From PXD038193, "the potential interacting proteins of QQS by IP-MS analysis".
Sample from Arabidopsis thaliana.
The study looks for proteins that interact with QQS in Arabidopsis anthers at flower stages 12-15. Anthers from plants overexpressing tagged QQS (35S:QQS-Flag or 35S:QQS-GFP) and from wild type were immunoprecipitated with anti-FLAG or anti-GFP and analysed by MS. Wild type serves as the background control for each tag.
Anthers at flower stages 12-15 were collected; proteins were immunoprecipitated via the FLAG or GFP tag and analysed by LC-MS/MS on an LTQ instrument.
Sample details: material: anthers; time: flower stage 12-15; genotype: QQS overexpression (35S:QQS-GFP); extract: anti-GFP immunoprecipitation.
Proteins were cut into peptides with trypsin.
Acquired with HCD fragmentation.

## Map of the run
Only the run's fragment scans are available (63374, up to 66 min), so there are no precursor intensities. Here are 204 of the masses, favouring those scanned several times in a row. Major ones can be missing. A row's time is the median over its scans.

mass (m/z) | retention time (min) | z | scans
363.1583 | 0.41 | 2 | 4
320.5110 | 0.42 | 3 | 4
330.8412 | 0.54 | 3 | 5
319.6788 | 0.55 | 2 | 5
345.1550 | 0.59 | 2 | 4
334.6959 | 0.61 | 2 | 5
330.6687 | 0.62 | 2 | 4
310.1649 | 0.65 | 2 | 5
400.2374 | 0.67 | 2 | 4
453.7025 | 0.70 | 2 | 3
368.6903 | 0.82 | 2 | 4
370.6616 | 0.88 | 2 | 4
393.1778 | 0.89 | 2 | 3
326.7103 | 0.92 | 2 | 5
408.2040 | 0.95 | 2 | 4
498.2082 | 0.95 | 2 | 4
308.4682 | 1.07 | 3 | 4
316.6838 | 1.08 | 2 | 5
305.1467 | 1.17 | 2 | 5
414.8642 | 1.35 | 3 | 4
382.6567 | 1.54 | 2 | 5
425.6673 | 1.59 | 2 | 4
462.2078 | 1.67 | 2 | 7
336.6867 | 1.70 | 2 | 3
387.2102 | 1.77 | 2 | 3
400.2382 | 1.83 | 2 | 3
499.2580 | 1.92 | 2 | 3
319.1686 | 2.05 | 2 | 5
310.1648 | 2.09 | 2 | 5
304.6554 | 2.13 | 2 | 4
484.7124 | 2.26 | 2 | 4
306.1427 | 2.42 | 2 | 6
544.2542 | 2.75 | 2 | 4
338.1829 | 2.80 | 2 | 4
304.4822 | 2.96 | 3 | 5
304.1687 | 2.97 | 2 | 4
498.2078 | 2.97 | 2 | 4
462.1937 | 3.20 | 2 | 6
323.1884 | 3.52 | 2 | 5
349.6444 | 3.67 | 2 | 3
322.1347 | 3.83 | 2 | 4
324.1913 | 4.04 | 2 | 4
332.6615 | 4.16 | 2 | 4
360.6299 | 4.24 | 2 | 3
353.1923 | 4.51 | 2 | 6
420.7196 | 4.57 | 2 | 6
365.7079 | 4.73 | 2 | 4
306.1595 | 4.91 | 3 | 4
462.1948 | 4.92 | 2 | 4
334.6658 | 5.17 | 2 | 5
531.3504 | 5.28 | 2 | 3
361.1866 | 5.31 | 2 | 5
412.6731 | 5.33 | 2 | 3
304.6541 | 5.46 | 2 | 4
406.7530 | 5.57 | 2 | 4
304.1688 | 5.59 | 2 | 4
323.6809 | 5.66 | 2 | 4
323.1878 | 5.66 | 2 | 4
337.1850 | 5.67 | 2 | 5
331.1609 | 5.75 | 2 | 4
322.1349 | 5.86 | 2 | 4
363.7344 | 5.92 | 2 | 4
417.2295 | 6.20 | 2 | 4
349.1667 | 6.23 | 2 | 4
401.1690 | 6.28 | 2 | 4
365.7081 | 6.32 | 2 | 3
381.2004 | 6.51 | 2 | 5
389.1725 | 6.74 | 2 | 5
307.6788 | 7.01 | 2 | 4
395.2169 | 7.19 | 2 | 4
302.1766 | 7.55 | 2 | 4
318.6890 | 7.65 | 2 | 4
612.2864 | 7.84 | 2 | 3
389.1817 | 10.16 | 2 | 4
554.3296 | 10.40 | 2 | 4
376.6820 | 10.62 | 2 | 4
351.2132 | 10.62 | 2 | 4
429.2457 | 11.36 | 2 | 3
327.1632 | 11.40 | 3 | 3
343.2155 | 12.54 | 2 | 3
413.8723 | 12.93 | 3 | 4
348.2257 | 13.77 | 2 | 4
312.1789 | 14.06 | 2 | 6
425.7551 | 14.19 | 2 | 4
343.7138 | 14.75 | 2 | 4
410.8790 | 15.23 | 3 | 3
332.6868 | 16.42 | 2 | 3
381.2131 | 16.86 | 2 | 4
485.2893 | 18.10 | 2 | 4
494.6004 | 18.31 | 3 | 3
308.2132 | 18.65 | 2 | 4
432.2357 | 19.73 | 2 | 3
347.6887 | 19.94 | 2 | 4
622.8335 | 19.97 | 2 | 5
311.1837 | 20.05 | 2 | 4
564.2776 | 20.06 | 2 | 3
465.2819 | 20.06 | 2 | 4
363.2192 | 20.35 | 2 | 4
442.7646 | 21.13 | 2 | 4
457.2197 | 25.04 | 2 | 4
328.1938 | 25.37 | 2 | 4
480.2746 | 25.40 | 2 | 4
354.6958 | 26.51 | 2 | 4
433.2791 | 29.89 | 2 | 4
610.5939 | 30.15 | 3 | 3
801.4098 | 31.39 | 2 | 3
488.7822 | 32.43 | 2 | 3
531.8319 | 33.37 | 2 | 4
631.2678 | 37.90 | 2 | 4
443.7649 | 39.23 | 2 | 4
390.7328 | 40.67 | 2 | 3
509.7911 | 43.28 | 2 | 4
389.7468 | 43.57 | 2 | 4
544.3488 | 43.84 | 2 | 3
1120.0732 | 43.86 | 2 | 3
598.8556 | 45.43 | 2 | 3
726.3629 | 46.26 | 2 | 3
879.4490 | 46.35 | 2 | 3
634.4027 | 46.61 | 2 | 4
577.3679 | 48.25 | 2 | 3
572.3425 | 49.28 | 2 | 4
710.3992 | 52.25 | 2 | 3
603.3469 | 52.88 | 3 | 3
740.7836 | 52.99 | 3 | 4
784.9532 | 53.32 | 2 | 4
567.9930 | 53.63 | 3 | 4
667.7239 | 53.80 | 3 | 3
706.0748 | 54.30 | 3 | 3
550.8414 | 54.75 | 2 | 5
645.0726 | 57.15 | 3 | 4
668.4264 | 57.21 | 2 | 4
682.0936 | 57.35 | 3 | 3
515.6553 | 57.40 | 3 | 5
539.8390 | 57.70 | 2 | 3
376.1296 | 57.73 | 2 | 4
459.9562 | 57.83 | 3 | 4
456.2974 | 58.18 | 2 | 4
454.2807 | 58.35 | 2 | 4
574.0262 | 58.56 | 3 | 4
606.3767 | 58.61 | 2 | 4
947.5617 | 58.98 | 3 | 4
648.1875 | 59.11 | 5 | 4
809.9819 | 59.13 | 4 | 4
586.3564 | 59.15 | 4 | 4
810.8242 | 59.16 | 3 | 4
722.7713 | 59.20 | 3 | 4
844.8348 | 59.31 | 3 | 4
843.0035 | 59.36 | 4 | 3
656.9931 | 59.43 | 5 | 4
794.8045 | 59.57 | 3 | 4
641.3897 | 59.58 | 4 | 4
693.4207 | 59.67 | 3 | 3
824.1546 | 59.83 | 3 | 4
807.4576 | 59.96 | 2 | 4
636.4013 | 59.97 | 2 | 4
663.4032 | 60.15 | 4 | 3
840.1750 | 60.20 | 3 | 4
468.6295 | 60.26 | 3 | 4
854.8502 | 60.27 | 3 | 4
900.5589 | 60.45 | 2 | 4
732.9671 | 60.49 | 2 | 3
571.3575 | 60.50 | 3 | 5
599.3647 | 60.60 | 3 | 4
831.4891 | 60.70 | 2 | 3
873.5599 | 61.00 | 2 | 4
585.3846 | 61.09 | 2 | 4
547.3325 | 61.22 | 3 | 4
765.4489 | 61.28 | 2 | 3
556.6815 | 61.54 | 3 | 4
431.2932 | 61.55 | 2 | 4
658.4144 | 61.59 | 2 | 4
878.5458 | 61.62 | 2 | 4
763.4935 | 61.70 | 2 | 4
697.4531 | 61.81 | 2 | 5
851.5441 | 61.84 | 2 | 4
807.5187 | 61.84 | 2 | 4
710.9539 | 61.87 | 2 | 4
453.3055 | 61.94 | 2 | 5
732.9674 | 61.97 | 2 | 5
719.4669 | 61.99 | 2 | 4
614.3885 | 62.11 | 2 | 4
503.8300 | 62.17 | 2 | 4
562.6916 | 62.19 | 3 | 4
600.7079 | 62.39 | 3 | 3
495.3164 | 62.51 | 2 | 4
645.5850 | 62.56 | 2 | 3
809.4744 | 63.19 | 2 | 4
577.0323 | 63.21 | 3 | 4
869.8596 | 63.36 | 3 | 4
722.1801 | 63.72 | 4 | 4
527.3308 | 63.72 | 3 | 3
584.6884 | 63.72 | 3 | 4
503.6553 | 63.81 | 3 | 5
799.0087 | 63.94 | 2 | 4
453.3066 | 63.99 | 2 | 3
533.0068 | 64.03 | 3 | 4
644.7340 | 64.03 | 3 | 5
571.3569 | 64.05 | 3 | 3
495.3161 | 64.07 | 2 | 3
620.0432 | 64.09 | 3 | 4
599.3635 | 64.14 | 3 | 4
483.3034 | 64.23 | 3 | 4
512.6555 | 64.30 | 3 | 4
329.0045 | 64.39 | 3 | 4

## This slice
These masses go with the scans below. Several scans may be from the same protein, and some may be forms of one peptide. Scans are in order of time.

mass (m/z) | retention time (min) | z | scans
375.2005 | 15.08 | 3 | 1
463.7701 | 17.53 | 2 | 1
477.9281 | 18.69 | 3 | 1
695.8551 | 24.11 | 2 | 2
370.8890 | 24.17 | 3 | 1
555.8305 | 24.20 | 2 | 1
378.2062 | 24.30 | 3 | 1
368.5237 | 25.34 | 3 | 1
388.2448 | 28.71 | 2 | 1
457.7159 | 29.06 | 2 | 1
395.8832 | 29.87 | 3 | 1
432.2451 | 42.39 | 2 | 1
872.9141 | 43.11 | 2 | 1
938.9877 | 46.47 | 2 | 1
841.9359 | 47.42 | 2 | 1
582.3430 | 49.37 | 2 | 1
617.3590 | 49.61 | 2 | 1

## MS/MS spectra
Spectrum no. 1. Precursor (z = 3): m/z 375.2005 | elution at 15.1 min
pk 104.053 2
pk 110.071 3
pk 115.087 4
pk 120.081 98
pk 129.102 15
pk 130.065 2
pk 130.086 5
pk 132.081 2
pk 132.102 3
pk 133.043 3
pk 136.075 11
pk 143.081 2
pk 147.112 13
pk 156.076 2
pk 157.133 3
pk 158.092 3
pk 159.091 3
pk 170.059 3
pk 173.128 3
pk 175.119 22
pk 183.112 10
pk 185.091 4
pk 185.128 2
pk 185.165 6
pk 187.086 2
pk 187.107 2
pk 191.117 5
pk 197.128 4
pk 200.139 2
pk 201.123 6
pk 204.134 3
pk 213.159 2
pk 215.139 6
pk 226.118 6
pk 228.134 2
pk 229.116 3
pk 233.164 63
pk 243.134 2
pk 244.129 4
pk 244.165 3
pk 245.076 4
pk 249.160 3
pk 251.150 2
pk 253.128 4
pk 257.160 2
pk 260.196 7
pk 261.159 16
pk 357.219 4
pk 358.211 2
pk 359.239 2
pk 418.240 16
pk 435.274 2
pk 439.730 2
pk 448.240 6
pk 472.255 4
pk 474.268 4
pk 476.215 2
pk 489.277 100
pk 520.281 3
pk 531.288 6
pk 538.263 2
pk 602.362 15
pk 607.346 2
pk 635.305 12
Fragment matches: 175.119 = y1, 201.123 = a2, 448.240 = y8++, 229.116 = b2, 110.071 = H immonium, 158.092 = y1-NH3, 439.730 = y8-NH3++, 359.239 = y3
Putative peptide: EVGNDHLALR (prob. 0.40); or something unlisted (prob. 0.60)
From: Protein REDUCED CHLOROPLAST COVERAGE 3 (REC3, F4HZK4), if the peptide is right

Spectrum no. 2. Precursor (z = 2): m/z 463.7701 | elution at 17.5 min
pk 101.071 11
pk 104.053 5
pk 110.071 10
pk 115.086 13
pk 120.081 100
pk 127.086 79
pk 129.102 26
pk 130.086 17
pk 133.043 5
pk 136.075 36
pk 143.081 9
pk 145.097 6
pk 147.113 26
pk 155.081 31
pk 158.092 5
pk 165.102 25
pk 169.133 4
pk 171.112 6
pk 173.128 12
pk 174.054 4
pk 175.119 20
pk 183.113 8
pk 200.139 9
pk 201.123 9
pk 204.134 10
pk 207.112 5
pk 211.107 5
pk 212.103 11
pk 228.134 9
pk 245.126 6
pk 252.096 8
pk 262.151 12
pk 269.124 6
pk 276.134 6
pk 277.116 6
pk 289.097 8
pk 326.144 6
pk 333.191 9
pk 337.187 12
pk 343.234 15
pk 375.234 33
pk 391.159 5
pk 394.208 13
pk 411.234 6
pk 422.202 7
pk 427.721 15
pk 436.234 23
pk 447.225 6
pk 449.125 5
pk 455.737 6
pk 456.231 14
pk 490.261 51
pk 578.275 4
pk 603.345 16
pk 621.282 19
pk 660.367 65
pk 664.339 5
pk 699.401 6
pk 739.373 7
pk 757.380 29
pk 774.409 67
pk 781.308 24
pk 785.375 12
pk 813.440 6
Fragment matches: 147.113 = y1, 129.102 = y1-H2O, 130.086 = y1-NH3, 343.234 = y3, 228.134 = b2, 200.139 = a2, 699.401 = y6, 813.440 = y7, 211.107 = b2-NH3, 664.339 = b6-NH3
Putative peptide: LNNELPVK (prob. 0.90)
From: Palmitoyl-protein thioesterase 1 (At3g60340, Q93Y57)

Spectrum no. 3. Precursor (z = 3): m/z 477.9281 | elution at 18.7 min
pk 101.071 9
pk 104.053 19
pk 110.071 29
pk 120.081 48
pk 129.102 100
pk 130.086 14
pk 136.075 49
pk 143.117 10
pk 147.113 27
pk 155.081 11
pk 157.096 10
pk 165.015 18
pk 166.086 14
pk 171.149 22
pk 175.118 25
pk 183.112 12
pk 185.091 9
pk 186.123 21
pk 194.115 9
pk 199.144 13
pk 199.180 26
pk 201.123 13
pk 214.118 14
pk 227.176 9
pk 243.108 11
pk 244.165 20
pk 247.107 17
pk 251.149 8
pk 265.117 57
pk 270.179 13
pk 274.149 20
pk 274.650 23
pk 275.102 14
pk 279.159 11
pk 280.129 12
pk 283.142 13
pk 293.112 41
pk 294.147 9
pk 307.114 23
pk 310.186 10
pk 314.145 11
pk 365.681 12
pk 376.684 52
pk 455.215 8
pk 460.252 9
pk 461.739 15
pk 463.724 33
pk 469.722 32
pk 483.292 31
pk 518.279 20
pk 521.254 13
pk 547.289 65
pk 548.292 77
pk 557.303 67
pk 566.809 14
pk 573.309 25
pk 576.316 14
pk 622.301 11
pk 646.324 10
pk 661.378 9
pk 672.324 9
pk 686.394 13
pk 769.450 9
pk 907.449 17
Fragment matches: 557.303 = y5, 110.071 = H immonium, 175.118 = y1, 518.279 = y9++, 461.739 = y8++, 566.809 = y10++, 283.142 = b3-NH3, 279.159 = y5++, 460.252 = y4, 672.324 = y6
Putative peptide: NGKPLHLDPGLDR (prob. 0.99)
From: Histone deacetylase HDT3 (HDT3, Q9LZR5)

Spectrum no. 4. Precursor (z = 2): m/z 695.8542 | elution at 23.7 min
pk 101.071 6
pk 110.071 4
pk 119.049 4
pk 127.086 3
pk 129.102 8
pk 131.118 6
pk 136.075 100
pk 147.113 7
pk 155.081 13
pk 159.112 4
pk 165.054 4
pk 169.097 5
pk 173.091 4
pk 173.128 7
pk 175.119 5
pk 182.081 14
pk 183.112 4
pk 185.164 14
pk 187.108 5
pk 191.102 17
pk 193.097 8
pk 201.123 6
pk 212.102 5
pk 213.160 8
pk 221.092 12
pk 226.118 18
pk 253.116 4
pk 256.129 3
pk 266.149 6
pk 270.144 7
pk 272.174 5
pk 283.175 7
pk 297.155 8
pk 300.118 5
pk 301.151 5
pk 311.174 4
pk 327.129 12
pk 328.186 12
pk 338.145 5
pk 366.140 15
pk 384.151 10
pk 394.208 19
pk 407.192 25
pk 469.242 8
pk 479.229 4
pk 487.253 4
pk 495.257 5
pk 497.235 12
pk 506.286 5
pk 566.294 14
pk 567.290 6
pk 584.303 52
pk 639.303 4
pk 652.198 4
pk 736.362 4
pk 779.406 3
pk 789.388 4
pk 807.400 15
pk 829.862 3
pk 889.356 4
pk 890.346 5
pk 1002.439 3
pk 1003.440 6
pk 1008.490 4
Fragment matches: 584.303 = y6, 394.208 = internal PPAQ, 191.102 = y2, 366.140 = b5-H2O, 807.400 = b10, 566.294 = y6-H2O, 155.081 = b2, 327.129 = internal PGGD, 497.235 = b6, 384.151 = b5, 469.242 = y5-H2O, 297.155 = internal PAQ, 101.071 = Q immonium, 266.149 = internal APP, 212.102 = b3, 495.257 = internal PPAQT, 301.151 = y3-H2O, 789.388 = b10-H2O, 736.362 = b9, 173.091 = y2-H2O, 479.229 = b6-H2O, 311.174 = internal PAAA, 487.253 = y5, 779.406 = y9-H2O, 127.086 = a2
Putative peptide: GPGGDIPAAAPPAQTA (prob. 0.99)
From: Large ribosomal subunit protein eL19y (RPL19C, P49693)

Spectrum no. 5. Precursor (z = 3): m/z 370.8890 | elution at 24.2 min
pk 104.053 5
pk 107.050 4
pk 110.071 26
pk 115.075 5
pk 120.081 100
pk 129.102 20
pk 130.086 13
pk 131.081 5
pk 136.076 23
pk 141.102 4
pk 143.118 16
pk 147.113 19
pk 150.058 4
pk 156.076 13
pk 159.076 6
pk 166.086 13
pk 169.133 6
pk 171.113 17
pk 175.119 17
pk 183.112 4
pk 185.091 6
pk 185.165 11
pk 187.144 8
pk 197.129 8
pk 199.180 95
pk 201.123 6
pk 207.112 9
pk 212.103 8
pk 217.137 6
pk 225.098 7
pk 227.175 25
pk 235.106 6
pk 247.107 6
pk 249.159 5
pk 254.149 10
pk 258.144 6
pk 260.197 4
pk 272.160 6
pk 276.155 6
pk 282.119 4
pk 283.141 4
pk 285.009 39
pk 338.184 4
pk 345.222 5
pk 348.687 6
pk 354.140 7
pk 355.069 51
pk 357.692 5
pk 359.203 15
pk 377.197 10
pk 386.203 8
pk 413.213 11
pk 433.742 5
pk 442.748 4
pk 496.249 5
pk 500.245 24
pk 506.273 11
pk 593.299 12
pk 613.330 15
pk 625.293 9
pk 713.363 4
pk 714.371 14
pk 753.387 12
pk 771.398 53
Fragment matches: 199.180 = a2, 771.398 = y7, 110.071 = H immonium, 227.175 = b2, 500.245 = y4, 129.102 = y1-H2O, 147.113 = y1, 171.113 = internal IG, 143.118 = internal IG-CO, 613.330 = y5, 714.371 = y6, 130.086 = y1-NH3, 753.387 = y7-H2O, 413.213 = y3, 377.197 = y7-H2O++, 254.149 = internal IGT-H2O, 207.112 = y3++, 386.203 = y7++, 354.140 = internal SHE, 225.098 = internal SH, 276.155 = y2, 201.123 = internal LS, 258.144 = y2-H2O, 159.076 = internal GT, 348.687 = y6-H2O++, 272.160 = internal IGT, 131.081 = internal GT-CO, 433.742 = y8-H2O++, 357.692 = y6++, 442.748 = y8++, 183.112 = internal LS-H2O, 338.184 = internal LSH
Putative peptide: LLIGTLSHEK (prob. 0.99)
From: Histone deacetylase HDT3 (HDT3, Q9LZR5)

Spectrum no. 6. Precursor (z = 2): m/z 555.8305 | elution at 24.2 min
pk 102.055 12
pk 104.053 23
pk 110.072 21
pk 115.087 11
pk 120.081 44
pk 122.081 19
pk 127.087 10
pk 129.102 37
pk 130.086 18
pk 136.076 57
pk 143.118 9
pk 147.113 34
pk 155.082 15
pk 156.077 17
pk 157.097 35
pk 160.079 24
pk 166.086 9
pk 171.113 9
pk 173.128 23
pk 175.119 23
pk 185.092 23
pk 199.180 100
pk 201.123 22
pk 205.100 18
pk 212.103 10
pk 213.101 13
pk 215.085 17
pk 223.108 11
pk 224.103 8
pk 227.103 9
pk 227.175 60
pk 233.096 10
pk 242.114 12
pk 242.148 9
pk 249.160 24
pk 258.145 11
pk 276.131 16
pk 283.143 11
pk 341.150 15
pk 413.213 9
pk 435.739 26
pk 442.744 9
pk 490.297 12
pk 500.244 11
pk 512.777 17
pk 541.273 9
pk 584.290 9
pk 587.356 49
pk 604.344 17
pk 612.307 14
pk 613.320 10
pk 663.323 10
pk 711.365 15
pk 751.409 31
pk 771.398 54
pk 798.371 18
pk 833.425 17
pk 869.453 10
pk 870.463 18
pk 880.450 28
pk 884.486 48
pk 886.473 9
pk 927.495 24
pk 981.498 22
The same neutral mass as scan 5, at another charge and at about the same time. The peaks in common include that scan's b2, y1, y3, y4, y7 and y8++.
Fragment matches: 199.180 = a2, 227.175 = b2, 771.398 = y7, 884.486 = y8, 129.102 = y1-H2O, 147.113 = y1, 110.072 = H immonium, 130.086 = y1-NH3, 102.055 = E immonium, 258.145 = y2-H2O, 500.244 = y4, 413.213 = y3, 442.744 = y8++
Putative peptide: LLIGTLSHEK (prob. 0.99)
From: Histone deacetylase HDT3 (HDT3, Q9LZR5)
Looks chimeric with: MTEFNTTLR [z=2] - 175.119 = y1, 233.096 = b2, 490.297 = y4, 604.344 = y5, 751.409 = y6, 880.450 = y7, 981.498 = y8

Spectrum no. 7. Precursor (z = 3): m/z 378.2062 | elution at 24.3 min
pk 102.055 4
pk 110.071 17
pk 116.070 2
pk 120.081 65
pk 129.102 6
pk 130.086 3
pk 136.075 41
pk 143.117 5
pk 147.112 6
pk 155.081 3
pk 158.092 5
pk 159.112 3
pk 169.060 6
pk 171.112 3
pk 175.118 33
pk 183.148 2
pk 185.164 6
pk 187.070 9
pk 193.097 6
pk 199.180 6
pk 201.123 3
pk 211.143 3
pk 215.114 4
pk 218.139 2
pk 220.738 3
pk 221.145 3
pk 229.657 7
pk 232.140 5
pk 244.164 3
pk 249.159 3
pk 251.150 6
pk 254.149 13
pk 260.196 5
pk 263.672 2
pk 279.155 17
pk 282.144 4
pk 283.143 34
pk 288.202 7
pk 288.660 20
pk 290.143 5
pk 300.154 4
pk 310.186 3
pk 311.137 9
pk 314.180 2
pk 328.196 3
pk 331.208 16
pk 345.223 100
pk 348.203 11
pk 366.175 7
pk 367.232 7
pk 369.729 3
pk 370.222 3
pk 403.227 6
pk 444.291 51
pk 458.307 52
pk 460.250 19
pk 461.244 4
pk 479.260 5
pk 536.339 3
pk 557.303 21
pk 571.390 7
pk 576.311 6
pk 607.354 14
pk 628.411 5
Against scan 3, this peptide measures about 299.17 Da lighter. Recurring here: scan 3's y1, y4, y5 and y5++.
Fragment matches: 175.118 = y1, 557.303 = y5, 288.660 = b5++, 460.250 = y4, 279.155 = y5++, 110.071 = H immonium, 348.203 = b3, 366.175 = internal HLD, 403.227 = y3, 576.311 = b5, 479.260 = internal LHLD, 290.143 = y2, 158.092 = y1-NH3, 211.143 = b2, 183.148 = a2
Putative peptide: PLHLDPGLDR (prob. 0.90)
From: Histone deacetylase HDT3 (HDT3, Q9LZR5)

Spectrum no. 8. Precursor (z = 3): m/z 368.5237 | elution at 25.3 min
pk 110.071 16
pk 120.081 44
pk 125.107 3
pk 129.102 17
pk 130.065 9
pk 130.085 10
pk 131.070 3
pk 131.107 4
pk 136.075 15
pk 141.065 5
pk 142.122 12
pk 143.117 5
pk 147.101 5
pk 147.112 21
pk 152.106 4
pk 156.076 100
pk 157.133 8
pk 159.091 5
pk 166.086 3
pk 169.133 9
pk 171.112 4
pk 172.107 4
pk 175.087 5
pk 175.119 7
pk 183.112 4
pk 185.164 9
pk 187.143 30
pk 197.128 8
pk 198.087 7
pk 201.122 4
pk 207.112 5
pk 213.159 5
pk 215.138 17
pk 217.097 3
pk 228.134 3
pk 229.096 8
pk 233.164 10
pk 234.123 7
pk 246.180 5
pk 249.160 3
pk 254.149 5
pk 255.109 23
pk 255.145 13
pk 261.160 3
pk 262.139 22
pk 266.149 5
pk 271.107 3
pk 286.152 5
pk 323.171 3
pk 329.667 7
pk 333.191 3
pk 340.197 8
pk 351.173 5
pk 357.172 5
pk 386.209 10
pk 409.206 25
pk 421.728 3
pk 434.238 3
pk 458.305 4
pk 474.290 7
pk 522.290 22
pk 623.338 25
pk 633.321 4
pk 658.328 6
Fragment matches: 120.081 = F immonium, 147.112 = y1, 129.102 = y1-H2O, 110.071 = H immonium, 130.085 = y1-NH3, 386.209 = y6++, 234.123 = a2, 329.667 = y5++, 658.328 = y5, 159.091 = W immonium, 286.152 = y4++, 333.191 = y2, 434.238 = y3, 421.728 = y7++
Putative peptide: NFALSHTWK (prob. 0.90)
From: Histone deacetylase HDT3 (HDT3, Q9LZR5)

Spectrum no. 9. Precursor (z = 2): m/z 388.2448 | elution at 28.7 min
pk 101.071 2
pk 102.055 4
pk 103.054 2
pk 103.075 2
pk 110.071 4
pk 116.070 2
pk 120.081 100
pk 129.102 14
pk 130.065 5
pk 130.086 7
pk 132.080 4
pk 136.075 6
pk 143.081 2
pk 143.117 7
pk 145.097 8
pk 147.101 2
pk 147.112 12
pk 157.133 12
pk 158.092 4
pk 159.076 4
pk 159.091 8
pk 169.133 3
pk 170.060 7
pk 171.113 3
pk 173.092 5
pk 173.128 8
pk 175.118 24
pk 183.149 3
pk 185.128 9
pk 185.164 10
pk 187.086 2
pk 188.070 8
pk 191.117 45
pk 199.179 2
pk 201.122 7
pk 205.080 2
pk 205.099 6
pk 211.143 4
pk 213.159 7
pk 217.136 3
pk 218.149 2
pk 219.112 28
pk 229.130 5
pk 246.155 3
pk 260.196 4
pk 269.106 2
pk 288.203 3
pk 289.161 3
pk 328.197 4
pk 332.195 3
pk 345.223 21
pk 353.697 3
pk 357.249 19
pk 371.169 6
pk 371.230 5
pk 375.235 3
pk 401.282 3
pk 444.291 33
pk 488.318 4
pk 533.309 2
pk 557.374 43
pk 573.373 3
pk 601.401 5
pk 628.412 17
Fragment matches: 120.081 = F immonium, 191.117 = a2, 557.374 = y5, 444.291 = y4, 219.112 = b2, 175.118 = y1, 345.223 = y3, 628.412 = y6, 157.133 = internal AI-CO, 185.164 = internal IV-CO, 185.128 = internal AI, 143.117 = internal VA-CO, 213.159 = internal IV, 229.130 = y2-NH3, 158.092 = y1-NH3, 328.197 = y3-NH3, 246.155 = y2, 171.113 = internal VA, 332.195 = b3
Putative peptide: FAIVVAR (prob. 0.99)
From: 6,7-dimethyl-8-ribityllumazine synthase, chloroplastic (At2g44050, O80575)

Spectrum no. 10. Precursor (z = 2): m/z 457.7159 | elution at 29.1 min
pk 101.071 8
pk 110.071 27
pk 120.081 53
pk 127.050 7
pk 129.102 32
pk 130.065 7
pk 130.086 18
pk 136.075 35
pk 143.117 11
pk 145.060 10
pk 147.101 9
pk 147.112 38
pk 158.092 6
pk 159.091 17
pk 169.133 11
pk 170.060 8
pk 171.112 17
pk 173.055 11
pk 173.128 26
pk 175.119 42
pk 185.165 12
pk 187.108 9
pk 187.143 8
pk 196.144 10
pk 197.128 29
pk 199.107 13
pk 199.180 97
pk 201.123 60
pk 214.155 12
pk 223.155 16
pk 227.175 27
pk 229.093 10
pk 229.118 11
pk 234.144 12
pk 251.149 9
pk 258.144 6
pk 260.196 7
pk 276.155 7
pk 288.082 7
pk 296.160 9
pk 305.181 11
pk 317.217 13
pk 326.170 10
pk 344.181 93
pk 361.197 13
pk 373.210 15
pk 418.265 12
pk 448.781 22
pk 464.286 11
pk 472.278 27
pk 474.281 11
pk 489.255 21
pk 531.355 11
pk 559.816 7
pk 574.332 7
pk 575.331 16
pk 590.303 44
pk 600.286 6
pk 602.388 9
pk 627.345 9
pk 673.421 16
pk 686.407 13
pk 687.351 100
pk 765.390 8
Fragment matches: 120.081 = F immonium, 147.112 = y1, 136.075 = Y immonium, 129.102 = y1-H2O, 130.086 = y1-NH3, 317.217 = y3, 464.286 = y4, 173.055 = b2, 145.060 = a2, 627.345 = y5, 260.196 = y2, 288.082 = b3
Putative peptide: DGDYFGLK (prob. 0.99)
From: Protein REDUCED CHLOROPLAST COVERAGE 3 (REC3, F4HZK4)
Looks chimeric with: QLAALLASK [z=2] - 234.144 = y2, 305.181 = y3, 418.265 = y4, 602.388 = y6, 673.421 = y7

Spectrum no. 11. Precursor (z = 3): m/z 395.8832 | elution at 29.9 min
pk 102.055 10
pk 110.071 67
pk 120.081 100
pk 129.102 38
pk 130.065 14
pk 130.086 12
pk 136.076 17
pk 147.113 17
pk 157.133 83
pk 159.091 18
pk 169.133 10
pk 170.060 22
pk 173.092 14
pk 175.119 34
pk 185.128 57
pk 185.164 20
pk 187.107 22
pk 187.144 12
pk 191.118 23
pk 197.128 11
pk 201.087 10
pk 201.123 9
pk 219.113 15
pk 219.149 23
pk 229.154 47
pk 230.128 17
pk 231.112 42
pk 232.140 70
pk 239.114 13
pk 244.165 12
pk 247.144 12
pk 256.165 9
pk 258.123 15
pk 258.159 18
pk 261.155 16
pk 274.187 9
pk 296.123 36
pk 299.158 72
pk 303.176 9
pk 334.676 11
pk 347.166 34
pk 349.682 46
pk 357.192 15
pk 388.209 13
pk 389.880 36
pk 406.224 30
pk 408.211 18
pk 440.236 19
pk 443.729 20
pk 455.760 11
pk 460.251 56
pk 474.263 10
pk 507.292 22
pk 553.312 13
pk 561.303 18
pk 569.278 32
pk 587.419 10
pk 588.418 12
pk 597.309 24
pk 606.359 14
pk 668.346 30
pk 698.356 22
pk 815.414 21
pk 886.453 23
Fragment matches: 120.081 = F immonium, 129.102 = y1-H2O, 389.880 = parent-H2O+++, 668.346 = y5, 886.453 = y7, 187.107 = b2, 815.414 = y6, 443.729 = y7++, 408.211 = y6++, 147.113 = y1, 136.076 = Y immonium, 244.165 = y2, 130.086 = y1-NH3, 334.676 = y5++
Putative peptide: VSLAFFYNPK (prob. 0.99)
From: Jasmonate-induced oxygenase 1 (JOX1, Q9SRM3) (or a close relative)

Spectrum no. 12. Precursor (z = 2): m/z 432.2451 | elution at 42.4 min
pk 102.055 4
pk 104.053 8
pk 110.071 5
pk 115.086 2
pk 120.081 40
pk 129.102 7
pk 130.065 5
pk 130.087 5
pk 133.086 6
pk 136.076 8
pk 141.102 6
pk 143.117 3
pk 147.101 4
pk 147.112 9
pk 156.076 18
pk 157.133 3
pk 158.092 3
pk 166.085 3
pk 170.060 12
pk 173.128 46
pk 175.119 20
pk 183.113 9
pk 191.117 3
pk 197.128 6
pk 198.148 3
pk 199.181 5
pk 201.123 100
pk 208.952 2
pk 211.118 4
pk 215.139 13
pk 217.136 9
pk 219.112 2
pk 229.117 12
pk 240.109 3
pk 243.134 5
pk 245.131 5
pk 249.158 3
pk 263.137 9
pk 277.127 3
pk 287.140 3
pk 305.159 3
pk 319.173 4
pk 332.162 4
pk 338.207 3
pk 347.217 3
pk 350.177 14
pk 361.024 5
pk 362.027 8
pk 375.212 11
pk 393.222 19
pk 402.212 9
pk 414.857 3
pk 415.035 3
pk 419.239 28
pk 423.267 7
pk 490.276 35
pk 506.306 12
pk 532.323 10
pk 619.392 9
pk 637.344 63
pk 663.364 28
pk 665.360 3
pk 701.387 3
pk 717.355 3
Fragment matches: 201.123 = b2, 173.128 = a2, 120.081 = F immonium, 419.239 = y3, 663.364 = y5, 175.119 = y1, 532.323 = y4, 402.212 = y3-NH3, 217.136 = internal LM-CO, 183.113 = b2-H2O, 104.053 = M immonium, 245.131 = internal LM, 332.162 = b3, 158.092 = y1-NH3, 305.159 = y2-NH3
Putative peptide: SLMIPFR (prob. 0.75); or ISMLFPR (prob. 0.15)
More than one peptide fits the precursor and some of the fragments.
From: Glutamate dehydrogenase 2 (GDH2, Q38946), if the peptide is right

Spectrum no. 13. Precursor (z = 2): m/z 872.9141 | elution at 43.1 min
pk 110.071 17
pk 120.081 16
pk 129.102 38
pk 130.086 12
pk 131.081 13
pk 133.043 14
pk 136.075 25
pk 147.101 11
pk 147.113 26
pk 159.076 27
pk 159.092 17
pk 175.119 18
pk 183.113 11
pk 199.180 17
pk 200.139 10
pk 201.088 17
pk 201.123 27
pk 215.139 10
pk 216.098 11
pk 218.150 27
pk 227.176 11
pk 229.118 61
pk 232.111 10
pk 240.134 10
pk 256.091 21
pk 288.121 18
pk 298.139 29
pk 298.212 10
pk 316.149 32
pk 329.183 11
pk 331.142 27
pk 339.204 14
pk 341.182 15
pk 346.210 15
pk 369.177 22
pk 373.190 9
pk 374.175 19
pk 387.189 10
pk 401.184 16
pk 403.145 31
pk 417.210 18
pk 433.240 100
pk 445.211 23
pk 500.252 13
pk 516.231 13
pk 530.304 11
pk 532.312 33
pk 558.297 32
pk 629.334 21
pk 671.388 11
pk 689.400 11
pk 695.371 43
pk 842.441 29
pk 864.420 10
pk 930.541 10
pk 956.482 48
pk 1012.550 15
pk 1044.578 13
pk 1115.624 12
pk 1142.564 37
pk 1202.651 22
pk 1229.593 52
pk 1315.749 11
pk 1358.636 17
Fragment matches: 433.240 = y4, 229.118 = b2, 1229.593 = y10, 956.482 = y8, 695.371 = y6, 129.102 = y1-H2O, 1142.564 = y9, 532.312 = y5, 316.149 = b3, 403.145 = internal DSAE, 298.139 = b3-H2O, 842.441 = y7, 218.150 = y2, 201.123 = a2, 159.076 = internal SA, 147.113 = y1, 136.075 = Y immonium, 369.177 = b4-H2O, 288.121 = internal SAE, 201.088 = internal AE, 159.092 = W immonium, 1358.636 = y11, 120.081 = F immonium, 346.210 = y3, 131.081 = internal SA-CO, 516.231 = b5, 130.086 = y1-NH3, 329.183 = y3-NH3, 216.098 = internal SQ, 387.189 = b4, 200.139 = y2-H2O
Putative peptide: IDSAESWNFYVSQAK (prob. 0.99)
From: Thioredoxin-like protein CXXS1 (CXXS1, Q8LDI5)

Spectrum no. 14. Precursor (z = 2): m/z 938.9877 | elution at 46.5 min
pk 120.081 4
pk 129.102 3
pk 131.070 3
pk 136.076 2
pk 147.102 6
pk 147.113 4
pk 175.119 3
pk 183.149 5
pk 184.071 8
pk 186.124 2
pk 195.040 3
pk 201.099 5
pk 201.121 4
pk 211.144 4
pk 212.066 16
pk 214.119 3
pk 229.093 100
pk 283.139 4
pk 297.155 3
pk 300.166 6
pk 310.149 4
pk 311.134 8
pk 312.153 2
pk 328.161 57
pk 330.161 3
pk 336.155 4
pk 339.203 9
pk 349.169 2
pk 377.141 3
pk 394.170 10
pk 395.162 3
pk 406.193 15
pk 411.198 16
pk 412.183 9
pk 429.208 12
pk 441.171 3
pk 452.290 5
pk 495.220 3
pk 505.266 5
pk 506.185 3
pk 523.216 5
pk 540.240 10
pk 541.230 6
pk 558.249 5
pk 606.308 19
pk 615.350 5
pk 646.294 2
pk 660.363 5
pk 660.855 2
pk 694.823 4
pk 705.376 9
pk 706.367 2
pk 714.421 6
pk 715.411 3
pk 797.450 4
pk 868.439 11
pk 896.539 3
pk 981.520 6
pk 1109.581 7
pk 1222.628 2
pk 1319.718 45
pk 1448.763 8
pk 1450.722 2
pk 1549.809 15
Fragment matches: 229.093 = b2, 328.161 = b3, 1319.718 = y12, 606.308 = y6, 411.198 = b4-H2O, 212.066 = b2-NH3, 1549.809 = y14, 406.193 = y4, 429.208 = b4, 868.439 = y8, 540.240 = b5-H2O, 412.183 = b4-NH3, 339.203 = internal PIQ, 705.376 = y7, 311.134 = b3-NH3, 1448.763 = y13, 1109.581 = y10, 981.520 = y9, 300.166 = a3, 541.230 = b5-NH3, 714.421 = internal PIQLYV, 615.350 = internal PIQLY, 505.266 = y5, 201.099 = a2, 183.149 = internal PI-CO, 558.249 = b5, 660.363 = y12++, 201.121 = internal VT, 211.144 = internal PI, 147.113 = y1, 310.149 = b3-H2O, 214.119 = internal NV, 129.102 = y1-H2O, 136.076 = Y immonium, 186.124 = internal NV-CO, 349.169 = y3
Putative peptide: NNVTEPIQLYVTVGSDK (prob. 0.99)
From: Histone deacetylase HDT3 (HDT3, Q9LZR5)

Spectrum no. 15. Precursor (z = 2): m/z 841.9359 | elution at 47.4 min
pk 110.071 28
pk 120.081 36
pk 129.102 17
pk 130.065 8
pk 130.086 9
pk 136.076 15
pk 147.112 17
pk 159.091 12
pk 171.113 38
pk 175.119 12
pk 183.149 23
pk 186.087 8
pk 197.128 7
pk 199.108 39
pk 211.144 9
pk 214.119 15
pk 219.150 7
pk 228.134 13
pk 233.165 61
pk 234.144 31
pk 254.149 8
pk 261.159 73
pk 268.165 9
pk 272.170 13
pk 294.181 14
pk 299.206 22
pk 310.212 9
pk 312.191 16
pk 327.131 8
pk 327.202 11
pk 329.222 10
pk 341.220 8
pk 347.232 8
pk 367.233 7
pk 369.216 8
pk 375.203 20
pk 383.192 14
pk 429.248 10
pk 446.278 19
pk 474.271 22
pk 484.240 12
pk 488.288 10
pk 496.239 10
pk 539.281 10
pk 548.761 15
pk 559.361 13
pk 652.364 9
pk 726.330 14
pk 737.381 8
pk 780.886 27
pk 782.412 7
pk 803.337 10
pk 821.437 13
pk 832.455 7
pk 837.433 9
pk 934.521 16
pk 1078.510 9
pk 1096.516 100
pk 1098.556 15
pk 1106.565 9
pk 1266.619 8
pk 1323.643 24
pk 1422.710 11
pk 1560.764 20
Fragment matches: 1096.516 = y10, 261.159 = b2, 233.165 = a2, 120.081 = F immonium, 1323.643 = y13, 474.271 = b5, 446.278 = a5, 129.102 = y1-H2O, 147.112 = y1, 214.119 = internal VGG, 548.761 = y10++, 294.181 = y2, 726.330 = y6, 228.134 = internal GGL, 1422.710 = y14, 327.202 = internal VGGL, 496.239 = y4, 1078.510 = y10-H2O, 130.086 = y1-NH3, 268.165 = internal GLP, 1266.619 = y12
Putative peptide: IFVGGLPSSVTESDFK (prob. 0.99)
From: RRM domain-containing protein (C24_LOCUS11950, A0A5S9XA36)

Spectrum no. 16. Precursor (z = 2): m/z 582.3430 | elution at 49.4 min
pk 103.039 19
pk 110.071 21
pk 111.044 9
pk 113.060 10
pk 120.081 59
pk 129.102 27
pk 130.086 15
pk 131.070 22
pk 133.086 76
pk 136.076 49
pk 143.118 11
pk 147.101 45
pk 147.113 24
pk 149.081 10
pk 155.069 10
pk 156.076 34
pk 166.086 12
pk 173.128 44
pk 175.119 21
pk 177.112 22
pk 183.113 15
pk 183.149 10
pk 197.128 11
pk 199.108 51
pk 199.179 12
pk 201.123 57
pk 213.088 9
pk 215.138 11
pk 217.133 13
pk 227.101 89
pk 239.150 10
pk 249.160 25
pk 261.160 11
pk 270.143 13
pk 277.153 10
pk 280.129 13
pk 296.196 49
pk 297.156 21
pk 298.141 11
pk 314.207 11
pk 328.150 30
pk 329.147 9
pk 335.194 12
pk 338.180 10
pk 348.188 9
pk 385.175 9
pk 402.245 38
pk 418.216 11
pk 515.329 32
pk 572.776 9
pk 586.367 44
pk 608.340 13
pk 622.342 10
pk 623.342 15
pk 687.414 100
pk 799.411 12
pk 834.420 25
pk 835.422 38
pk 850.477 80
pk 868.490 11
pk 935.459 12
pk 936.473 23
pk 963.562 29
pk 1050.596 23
Fragment matches: 687.414 = y7, 850.477 = y8, 201.123 = b2, 296.196 = b3-H2O, 136.076 = Y immonium, 586.367 = y6, 173.128 = a2, 402.245 = y4, 515.329 = y5, 963.562 = y9, 1050.596 = y10, 175.119 = y1, 183.113 = b2-H2O, 314.207 = b3
Putative peptide: LSLYTALGGIR (prob. 0.99)
From: NADP-dependent malic enzyme 2 (NADP-ME2, Q9LYG3) (or a close relative)

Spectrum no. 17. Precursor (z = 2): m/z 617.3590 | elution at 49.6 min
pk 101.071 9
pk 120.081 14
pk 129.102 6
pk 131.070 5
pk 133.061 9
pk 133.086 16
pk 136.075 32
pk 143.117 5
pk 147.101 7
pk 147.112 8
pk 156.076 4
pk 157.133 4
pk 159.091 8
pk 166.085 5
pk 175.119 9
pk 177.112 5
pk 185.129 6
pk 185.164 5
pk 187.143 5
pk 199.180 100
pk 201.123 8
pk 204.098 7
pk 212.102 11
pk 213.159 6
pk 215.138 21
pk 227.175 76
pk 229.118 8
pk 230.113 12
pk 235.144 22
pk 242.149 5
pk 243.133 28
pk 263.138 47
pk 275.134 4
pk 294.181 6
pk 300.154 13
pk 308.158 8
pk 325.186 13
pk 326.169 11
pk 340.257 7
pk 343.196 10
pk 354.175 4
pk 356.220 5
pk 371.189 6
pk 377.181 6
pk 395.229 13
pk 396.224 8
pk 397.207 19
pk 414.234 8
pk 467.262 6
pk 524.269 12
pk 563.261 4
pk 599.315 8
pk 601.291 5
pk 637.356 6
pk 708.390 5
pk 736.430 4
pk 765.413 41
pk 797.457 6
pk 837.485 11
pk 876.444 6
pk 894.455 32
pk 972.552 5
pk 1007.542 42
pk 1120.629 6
Fragment matches: 199.180 = a2, 227.175 = b2, 1007.542 = y9, 765.413 = y7, 894.455 = y8, 243.133 = internal LE, 215.138 = internal LE-CO, 120.081 = F immonium, 300.154 = internal LEG, 395.229 = y3, 524.269 = y4, 147.112 = y1, 340.257 = b3, 371.189 = internal LEGA, 129.102 = y1-H2O, 637.356 = y5, 294.181 = y2, 876.444 = y8-H2O, 185.129 = internal AI, 1120.629 = y10, 356.220 = internal LLE, 242.149 = internal GAI, 708.390 = y6, 157.133 = internal AI-CO
Putative peptide: LLLEGAIETFK (prob. 0.99)
From: 6,7-dimethyl-8-ribityllumazine synthase, chloroplastic (At2g44050, O80575)

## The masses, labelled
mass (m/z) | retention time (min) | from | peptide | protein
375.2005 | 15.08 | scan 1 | EVGNDHLALR (only a guess) | REC3, if the peptide is right
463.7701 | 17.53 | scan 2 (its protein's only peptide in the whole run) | LNNELPVK | Palmitoyl-protein thioesterase 1 (Q93Y57) (rests on one peptide)
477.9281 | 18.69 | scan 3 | NGKPLHLDPGLDR | HDT3
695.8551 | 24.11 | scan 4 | GPGGDIPAAAPPAQTA | RPL19C
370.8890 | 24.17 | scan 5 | LLIGTLSHEK | HDT3
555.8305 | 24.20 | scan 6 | LLIGTLSHEK | HDT3
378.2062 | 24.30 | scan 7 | PLHLDPGLDR | HDT3
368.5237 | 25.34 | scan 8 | NFALSHTWK | HDT3
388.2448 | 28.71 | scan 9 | FAIVVAR | At2g44050
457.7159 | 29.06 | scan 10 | DGDYFGLK | REC3
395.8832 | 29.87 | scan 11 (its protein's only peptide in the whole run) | VSLAFFYNPK | JOX1 (or a close relative) (rests on one peptide)
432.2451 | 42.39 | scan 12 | SLMIPFR (uncertain) | GDH2, if the peptide is right
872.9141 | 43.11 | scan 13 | IDSAESWNFYVSQAK | CXXS1
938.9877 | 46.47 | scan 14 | NNVTEPIQLYVTVGSDK | HDT3
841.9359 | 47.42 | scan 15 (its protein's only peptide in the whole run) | IFVGGLPSSVTESDFK | RRM domain-containing protein (A0A5S9XA36) (rests on one peptide)
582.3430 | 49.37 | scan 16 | LSLYTALGGIR | NADP-ME2 (or a close relative)
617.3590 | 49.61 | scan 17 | LLLEGAIETFK | At2g44050

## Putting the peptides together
- Scans 3, 5, 6, 7, 8 and 14: 5 peptides of Histone deacetylase HDT3 (HDT3, Q9LZR5). These scans cover residues 10-22, 36-62 and 75-83 of its 294 residues.
- Scans 9 and 17: 2 peptides of 6,7-dimethyl-8-ribityllumazine synthase, chloroplastic (At2g44050, O80575). These scans cover residues 87-93 and 101-111 of its 227 residues.